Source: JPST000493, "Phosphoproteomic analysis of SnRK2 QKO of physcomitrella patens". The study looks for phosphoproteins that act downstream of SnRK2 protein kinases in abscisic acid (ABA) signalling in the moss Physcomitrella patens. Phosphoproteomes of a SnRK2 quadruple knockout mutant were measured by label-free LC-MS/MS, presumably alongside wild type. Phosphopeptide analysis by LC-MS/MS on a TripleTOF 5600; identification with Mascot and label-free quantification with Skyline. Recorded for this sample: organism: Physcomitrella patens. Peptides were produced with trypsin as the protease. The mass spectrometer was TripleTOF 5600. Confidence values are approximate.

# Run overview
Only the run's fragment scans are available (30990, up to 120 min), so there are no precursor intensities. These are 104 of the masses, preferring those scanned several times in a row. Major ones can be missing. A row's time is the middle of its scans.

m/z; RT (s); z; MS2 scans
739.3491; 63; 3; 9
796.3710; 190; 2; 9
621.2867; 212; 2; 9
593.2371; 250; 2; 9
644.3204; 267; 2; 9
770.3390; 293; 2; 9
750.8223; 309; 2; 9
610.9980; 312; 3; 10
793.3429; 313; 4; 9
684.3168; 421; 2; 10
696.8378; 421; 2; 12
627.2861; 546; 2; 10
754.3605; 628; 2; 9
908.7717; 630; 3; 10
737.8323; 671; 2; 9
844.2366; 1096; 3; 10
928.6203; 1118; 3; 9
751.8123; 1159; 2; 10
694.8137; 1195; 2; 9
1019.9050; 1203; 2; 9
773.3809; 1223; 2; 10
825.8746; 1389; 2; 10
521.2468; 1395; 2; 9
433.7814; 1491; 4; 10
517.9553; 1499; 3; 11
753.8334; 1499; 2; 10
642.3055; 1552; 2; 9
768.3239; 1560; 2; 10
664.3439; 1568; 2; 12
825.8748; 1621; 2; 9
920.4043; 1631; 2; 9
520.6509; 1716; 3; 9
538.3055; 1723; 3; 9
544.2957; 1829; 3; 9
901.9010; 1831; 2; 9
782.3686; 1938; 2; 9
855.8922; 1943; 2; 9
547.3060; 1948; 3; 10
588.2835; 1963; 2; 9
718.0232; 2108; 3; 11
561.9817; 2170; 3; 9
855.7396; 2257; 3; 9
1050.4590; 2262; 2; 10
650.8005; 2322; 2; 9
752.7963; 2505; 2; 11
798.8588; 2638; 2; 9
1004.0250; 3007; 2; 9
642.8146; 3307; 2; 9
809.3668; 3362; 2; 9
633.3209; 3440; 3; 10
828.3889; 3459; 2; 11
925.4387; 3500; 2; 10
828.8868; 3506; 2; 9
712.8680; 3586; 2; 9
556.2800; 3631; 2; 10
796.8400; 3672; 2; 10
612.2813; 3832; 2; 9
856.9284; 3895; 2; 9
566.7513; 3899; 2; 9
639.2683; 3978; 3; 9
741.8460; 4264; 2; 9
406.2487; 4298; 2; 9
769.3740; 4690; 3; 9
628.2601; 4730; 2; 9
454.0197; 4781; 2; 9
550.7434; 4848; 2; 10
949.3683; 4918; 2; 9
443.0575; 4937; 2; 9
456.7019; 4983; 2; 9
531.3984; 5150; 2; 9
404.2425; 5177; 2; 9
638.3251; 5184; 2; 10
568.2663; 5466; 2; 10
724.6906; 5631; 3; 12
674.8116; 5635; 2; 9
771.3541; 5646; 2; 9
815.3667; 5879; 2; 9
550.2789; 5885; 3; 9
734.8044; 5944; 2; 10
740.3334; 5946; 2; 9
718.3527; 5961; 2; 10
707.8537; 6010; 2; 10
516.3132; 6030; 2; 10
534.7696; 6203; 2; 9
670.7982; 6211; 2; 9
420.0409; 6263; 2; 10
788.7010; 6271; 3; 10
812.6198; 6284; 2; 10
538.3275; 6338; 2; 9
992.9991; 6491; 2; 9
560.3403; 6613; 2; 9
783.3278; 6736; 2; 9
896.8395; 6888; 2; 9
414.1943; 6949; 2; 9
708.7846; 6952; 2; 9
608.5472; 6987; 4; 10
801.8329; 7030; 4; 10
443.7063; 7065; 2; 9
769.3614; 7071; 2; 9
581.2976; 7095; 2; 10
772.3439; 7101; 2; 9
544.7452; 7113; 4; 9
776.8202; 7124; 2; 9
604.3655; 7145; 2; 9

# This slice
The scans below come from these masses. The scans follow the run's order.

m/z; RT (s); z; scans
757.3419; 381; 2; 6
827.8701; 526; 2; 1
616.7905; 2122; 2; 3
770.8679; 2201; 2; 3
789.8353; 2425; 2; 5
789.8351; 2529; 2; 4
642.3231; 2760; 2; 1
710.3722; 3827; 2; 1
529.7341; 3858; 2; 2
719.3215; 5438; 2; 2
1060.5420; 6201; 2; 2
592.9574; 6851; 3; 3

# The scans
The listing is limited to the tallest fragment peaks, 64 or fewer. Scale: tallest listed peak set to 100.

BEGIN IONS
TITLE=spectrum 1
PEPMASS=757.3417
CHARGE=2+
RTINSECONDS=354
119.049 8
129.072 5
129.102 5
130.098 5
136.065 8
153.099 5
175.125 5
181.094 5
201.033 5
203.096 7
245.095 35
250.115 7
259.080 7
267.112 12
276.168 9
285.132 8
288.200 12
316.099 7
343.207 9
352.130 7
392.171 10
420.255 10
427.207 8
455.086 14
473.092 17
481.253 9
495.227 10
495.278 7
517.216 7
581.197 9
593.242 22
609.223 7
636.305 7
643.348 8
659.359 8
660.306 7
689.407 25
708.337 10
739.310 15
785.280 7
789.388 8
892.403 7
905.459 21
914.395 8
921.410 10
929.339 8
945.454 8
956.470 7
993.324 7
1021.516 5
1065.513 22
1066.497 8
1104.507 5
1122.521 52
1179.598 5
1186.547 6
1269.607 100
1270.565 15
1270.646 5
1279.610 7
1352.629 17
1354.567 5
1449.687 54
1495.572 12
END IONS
Peak annotations: 245.095 = b(2)+; 288.200 = y(2)+; 392.171 = b(3)+; 609.223 = b(5)+; 689.407 = y(6)+; 905.459 = y(8)+; 1065.513 = y(9)+; 1104.507 = y(10)-H2O+; 1122.521 = y(10)+; 1269.607 = y(11)+
First choice: PM[Oxidation]FGC[Carbamidomethyl]TDSSQVLR [secure, 98%]

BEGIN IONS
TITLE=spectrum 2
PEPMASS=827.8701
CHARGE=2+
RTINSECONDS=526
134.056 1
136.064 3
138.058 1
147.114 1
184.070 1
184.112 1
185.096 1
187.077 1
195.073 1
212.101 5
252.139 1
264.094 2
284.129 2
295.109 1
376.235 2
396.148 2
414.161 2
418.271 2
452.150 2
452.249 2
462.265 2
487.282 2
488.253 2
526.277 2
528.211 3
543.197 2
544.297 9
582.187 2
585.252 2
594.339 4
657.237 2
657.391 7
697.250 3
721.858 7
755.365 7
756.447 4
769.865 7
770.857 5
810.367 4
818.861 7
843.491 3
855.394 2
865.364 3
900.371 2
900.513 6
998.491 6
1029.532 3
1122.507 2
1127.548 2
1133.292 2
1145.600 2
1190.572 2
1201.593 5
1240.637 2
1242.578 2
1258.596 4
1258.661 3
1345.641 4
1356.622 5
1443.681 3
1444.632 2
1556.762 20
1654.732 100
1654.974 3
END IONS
Peak annotations: 147.114 = y(1)+; 184.112 = a(2)+; 195.073 = b(2)-NH3+; 212.101 = b(2)+; 396.148 = b(5)-NH3+; 418.271 = y(4)+; 487.282 = y(5)-H3PO4+; 528.211 = b(6)+; 657.237 = b(7)+; 657.391 = y(7)-H3PO4+; 697.250 = b(8)-NH3+; 721.858 = y(16)-H3PO4++; 755.365 = y(7)+; 770.857 = y(16)++; 818.861 = prec-H2O++; 843.491 = y(9)-H3PO4+; 900.371 = b(10)+; 900.513 = y(10)-H3PO4+; 998.491 = y(10)+; 1127.548 = y(11)+; 1201.593 = y(13)-H3PO4+; 1242.578 = y(12)+; 1258.661 = y(14)-H3PO4+; 1345.641 = y(15)-H3PO4+; 1356.622 = y(14)+
First choice: NPSGGDEGSVLGS[Phospho]GTLK [probable, 95%]

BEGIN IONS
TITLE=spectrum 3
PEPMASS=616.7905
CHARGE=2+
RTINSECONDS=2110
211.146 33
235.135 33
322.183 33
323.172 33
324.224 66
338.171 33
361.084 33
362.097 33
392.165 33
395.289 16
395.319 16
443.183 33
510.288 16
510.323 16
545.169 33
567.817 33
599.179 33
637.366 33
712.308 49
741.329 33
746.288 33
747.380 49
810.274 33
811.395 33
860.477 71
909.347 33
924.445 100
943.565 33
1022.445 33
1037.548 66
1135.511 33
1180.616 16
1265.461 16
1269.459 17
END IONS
Peak annotations: 211.146 = b(2)+; 322.183 = y(2)+; 324.224 = b(3)+; 510.323 = b(5)+; 712.308 = y(6)-H3PO4+; 810.274 = y(6)+; 909.347 = y(7)+; 924.445 = y(8)-H3PO4+; 1022.445 = y(8)+; 1037.548 = y(9)-H3PO4+; 1135.511 = y(9)+
First choice: PLLVSM[Oxidation]SS[Phospho]FR [uncertain, 60%] or PLLVSM[Oxidation]S[Phospho]SFR [outside chance, 35%]

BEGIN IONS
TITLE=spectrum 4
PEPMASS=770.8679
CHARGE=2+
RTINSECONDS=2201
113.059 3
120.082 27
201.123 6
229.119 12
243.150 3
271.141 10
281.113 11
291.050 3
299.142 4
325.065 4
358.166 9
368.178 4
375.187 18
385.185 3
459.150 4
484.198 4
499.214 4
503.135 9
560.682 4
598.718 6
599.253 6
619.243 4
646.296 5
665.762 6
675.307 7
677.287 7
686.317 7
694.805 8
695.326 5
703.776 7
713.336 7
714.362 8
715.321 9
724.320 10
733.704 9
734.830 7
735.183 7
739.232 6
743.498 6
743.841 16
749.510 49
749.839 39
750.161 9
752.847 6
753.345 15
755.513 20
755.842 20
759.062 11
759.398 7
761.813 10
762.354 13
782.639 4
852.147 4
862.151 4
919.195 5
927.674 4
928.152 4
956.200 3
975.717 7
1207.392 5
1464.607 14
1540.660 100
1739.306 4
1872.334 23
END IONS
Peak annotations: -
First choice: unidentified

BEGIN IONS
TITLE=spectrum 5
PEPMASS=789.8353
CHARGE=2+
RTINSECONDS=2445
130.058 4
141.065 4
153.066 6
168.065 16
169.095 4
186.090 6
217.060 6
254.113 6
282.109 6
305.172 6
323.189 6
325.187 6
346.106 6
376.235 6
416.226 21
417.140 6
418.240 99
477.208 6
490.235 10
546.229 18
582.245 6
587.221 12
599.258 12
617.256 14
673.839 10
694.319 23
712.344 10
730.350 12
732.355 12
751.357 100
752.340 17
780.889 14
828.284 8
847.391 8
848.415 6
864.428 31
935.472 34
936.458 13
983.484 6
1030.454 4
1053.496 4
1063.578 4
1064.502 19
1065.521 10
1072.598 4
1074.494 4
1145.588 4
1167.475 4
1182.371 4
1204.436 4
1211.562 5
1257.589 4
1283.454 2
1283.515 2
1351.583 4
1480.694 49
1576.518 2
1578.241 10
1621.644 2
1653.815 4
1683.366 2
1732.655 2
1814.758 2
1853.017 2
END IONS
Peak annotations: 490.235 = y(4)+; 546.229 = b(5)-H3PO4+; 617.256 = b(6)-H3PO4+; 694.319 = y(6)+; 730.350 = b(7)-H3PO4+; 751.357 = y(7)+; 847.391 = y(8)-NH3+; 864.428 = y(8)+; 935.472 = y(9)+; 1064.502 = y(10)+; 1211.562 = y(11)+
First choice: S[Phospho]LSM[Oxidation]EALGGFNNSR [probable, 85%] or SLS[Phospho]M[Oxidation]EALGGFNNSR [outside chance, 10%]

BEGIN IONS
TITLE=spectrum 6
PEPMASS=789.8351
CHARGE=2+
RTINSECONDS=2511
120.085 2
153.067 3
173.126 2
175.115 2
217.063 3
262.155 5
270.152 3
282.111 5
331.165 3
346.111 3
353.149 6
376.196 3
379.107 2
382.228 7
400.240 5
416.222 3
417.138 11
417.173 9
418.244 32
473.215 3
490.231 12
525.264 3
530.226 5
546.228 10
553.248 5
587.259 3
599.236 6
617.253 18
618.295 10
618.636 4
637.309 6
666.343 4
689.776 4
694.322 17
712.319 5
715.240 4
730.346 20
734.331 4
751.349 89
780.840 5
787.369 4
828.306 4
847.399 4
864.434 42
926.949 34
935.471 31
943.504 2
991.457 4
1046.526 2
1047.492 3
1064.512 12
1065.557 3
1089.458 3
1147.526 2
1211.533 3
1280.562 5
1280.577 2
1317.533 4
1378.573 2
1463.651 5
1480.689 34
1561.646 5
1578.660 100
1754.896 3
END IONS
The same precursor as scan 5. A modification may sit on another residue here, which would move the fragments between the two sites. Shared peaks include that scan's y(4)+, y(6)+, y(7)+, y(8)+, y(9)+ and y(10)+.
Peak annotations: 173.126 = a(2)+; 262.155 = y(2)+; 376.196 = y(3)+; 417.173 = b(4)-H3PO4+; 473.215 = y(4)-NH3+; 490.231 = y(4)+; 546.228 = b(5)-H3PO4+; 617.253 = b(6)-H3PO4+; 637.309 = y(5)+; 689.776 = y(12)++; 694.322 = y(6)+; 715.240 = b(6)+; 730.346 = b(7)-H3PO4+; 734.331 = y(7)-NH3+; 751.349 = y(7)+; 780.840 = prec-H2O++; 787.369 = b(8)-H3PO4+; 828.306 = b(7)+; 847.399 = y(8)-NH3+; 864.434 = y(8)+; 935.471 = y(9)+; 991.457 = b(10)-H3PO4+; 1047.492 = y(10)-NH3+; 1064.512 = y(10)+; 1211.533 = y(11)+; 1280.562 = y(12)-H3PO4+; 1317.533 = b(12)+; 1378.573 = y(12)+; 1578.660 = prec+
First choice: SLS[Phospho]M[Oxidation]EALGGFNNSR [probable, 85%] or S[Phospho]LSM[Oxidation]EALGGFNNSR [outside chance, 15%]

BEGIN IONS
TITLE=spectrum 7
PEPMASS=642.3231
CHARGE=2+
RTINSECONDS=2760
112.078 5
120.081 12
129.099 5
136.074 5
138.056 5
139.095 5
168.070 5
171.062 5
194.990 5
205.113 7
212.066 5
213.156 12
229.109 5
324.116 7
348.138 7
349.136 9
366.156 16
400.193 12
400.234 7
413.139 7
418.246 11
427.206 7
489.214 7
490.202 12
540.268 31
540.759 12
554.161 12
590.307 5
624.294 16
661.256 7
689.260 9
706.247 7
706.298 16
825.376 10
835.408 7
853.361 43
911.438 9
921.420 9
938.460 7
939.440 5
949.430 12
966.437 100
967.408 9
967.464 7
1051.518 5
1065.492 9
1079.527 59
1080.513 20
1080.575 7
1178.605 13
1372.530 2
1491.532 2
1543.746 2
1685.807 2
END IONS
Peak annotations: 120.081 = F immonium; 212.066 = b(2)-NH3+; 348.138 = b(3)-H2O+; 366.156 = b(3)+; 540.268 = b(9)++; 689.260 = b(6)-NH3+; 706.298 = b(6)+; 853.361 = b(7)+; 949.430 = b(8)-NH3+; 966.437 = b(8)+; 1079.527 = b(9)+; 1178.605 = b(10)+
First choice: NNHPNEFLLVS [secure, 99%]

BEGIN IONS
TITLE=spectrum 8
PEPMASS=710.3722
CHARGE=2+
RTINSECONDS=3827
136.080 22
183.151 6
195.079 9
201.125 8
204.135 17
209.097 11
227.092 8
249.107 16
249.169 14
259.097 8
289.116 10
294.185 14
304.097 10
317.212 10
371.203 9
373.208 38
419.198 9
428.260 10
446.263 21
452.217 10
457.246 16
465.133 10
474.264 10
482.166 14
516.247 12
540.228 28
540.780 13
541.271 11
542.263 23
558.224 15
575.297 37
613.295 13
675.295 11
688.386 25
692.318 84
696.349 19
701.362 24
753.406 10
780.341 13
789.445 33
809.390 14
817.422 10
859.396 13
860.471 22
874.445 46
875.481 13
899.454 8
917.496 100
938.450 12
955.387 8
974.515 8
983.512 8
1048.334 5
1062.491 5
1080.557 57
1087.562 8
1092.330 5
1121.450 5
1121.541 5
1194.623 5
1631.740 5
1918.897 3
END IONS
Peak annotations: 204.135 = y(2)+; 317.212 = y(3)+; 446.263 = y(4)+; 540.780 = y(10)++; 542.263 = b(5)-H2O+; 575.297 = y(5)+; 613.295 = b(6)-H2O+; 688.386 = y(6)+; 701.362 = prec-H2O++; 789.445 = y(7)+; 860.471 = y(8)+; 917.496 = y(9)+; 1080.557 = y(10)+
First choice: EPIYGATLEELGK [secure, 99%]

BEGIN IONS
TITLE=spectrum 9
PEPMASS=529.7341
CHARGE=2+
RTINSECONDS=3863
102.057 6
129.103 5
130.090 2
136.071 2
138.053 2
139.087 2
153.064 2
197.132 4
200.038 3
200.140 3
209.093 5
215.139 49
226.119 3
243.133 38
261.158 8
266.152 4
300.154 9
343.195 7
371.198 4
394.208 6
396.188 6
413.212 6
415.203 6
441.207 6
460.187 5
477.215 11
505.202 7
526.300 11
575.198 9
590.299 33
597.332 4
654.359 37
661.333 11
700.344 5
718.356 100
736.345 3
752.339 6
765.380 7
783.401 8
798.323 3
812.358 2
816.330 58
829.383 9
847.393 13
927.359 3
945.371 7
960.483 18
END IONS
Peak annotations: 129.103 = y(1)-H2O+; 215.139 = a(2)+; 243.133 = b(2)+; 261.158 = y(2)+; 300.154 = b(3)+; 371.198 = b(4)+; 477.215 = y(4)-H3PO4+; 575.198 = y(4)+; 590.299 = y(5)-H3PO4+; 661.333 = y(6)-H3PO4+; 700.344 = b(7)-H3PO4+; 718.356 = y(7)-H3PO4+; 752.339 = y(7)-CH4SO+; 798.323 = b(7)+; 816.330 = y(7)+; 847.393 = y(8)-H3PO4+; 927.359 = y(8)-H2O+; 945.371 = y(8)+
First choice: LEGALS[Phospho]M[Oxidation]NK [secure, 99%]

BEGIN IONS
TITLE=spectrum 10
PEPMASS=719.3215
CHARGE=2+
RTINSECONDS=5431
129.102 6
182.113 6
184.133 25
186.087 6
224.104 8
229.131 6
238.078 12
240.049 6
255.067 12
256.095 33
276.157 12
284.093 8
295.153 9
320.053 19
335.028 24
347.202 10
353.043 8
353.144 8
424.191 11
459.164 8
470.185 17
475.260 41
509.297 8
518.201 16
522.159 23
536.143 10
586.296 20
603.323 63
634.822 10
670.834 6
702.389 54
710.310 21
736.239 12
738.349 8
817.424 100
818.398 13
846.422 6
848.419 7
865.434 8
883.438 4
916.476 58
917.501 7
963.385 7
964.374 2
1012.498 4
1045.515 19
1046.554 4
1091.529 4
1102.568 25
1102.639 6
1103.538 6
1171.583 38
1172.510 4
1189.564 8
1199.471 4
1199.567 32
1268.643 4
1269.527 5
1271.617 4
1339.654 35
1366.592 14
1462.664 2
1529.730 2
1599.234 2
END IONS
Peak annotations: 186.087 = QG internal; 347.202 = y(3)+; 424.191 = b(5)-H3PO4+; 475.260 = y(5)+; 522.159 = b(5)+; 586.296 = y(6)-NH3+; 603.323 = y(6)+; 634.822 = y(13)-H3PO4++; 702.389 = y(7)+; 710.310 = prec-H2O++; 817.424 = y(8)+; 916.476 = y(9)+; 963.385 = b(9)+; 1045.515 = y(10)+; 1102.568 = y(11)+; 1171.583 = y(12)-H3PO4+; 1268.643 = y(13)-H3PO4+; 1269.527 = y(12)+; 1366.592 = y(13)+
First choice: APS[Phospho]GEVDVQGAATR [secure, 99%]

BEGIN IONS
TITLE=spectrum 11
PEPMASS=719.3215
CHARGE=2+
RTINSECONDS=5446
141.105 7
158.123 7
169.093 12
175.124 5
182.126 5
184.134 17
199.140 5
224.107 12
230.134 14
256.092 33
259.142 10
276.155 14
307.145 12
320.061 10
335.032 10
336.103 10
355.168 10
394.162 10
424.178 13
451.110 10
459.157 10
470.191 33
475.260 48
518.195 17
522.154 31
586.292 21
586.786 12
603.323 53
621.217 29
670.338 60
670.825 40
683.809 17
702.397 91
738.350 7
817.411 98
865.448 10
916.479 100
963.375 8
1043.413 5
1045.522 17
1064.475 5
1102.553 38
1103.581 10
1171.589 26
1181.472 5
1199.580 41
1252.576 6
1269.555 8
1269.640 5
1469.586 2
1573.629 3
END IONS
The same precursor as scan 10 and at about the same time. Recurring here: scan 10's y(5)+, y(6)+, y(7)+, y(8)+, y(9)+, y(10)+, y(11)+ and y(12)+.
Peak annotations: 141.105 = a(2)+; 259.142 = y(2)-NH3+; 424.178 = b(5)-H3PO4+; 475.260 = y(5)+; 522.154 = b(5)+; 586.292 = y(6)-NH3+; 603.323 = y(6)+; 621.217 = b(6)+; 670.338 = prec-H3PO4++; 683.809 = y(13)++; 702.397 = y(7)+; 817.411 = y(8)+; 916.479 = y(9)+; 963.375 = b(9)+; 1045.522 = y(10)+; 1102.553 = y(11)+; 1171.589 = y(12)-H3PO4+; 1269.555 = y(12)+
First choice: APS[Phospho]GEVDVQGAATR [secure, 99%]

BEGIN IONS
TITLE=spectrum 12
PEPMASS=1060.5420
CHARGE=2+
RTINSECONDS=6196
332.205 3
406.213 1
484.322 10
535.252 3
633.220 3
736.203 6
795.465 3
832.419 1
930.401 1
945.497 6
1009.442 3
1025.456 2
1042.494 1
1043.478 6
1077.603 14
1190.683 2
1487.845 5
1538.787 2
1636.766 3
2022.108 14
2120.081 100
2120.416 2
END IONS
Peak annotations: 406.213 = b(4)-H3PO4+; 484.322 = y(4)+; 535.252 = b(5)-H3PO4+; 633.220 = b(5)+; 795.465 = y(7)+; 832.419 = b(8)-H3PO4+; 930.401 = b(8)+; 945.497 = b(9)-H3PO4+; 1025.456 = b(9)-H2O+; 1043.478 = b(9)+; 1077.603 = y(11)+; 1190.683 = y(12)+; 1487.845 = y(15)+; 1538.787 = b(16)-H3PO4+; 1636.766 = b(16)+; 2120.081 = prec+
First choice: [Gln->pyro-Glu]-QPS[Phospho]KEPSLIPGGAPVDPLVR [probable, 90%]

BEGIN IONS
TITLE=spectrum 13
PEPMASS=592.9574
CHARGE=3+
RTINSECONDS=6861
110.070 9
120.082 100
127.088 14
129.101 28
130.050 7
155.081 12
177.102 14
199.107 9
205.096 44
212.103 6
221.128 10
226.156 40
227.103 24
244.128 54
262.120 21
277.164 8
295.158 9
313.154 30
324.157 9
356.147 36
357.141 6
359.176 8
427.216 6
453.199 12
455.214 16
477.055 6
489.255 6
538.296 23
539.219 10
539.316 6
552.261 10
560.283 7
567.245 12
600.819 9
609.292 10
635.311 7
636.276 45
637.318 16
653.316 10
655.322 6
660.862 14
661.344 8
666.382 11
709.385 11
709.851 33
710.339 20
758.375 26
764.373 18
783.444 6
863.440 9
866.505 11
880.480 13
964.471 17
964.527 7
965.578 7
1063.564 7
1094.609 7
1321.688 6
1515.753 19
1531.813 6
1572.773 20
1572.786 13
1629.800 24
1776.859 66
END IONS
Peak annotations: 120.082 = F immonium; 129.101 = y(1)-H2O+; 177.102 = a(2)+; 205.096 = b(2)+; 212.103 = GPG internal; 244.128 = y(2)-NH3+; 262.120 = b(3)+; 359.176 = b(4)+; 660.862 = y(11)-H3PO4++; 709.385 = y(12)-H3PO4++; 709.851 = y(11)++; 758.375 = y(12)++; 1515.753 = y(12)+; 1572.773 = y(13)+; 1776.859 = prec+
First choice: GFGPGSRIIIT[Phospho]T[Phospho]RNK [uncertain, 40%] or GFGPGS[Phospho]RIIIT[Phospho]TRNK [outside chance, 10%] or GFGPGS[Phospho]RIIITT[Phospho]RNK [outside chance, 5%]

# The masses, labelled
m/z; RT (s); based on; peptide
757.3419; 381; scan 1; PM[Oxidation]FGC[Carbamidomethyl]TDSSQVLR
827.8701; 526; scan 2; NPSGGDEGSVLGS[Phospho]GTLK
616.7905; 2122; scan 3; PLLVSM[Oxidation]SS[Phospho]FR (site uncertain)
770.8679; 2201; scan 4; no label
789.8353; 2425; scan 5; S[Phospho]LSM[Oxidation]EALGGFNNSR (site uncertain)
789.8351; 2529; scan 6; SLS[Phospho]M[Oxidation]EALGGFNNSR (site uncertain)
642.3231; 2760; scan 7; NNHPNEFLLVS
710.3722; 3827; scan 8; EPIYGATLEELGK
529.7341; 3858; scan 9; LEGALS[Phospho]M[Oxidation]NK
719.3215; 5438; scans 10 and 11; APS[Phospho]GEVDVQGAATR
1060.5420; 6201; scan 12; [Gln->pyro-Glu]-QPS[Phospho]KEPSLIPGGAPVDPLVR
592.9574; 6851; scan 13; GFGPGSRIIIT[Phospho]T[Phospho]RNK (only a guess)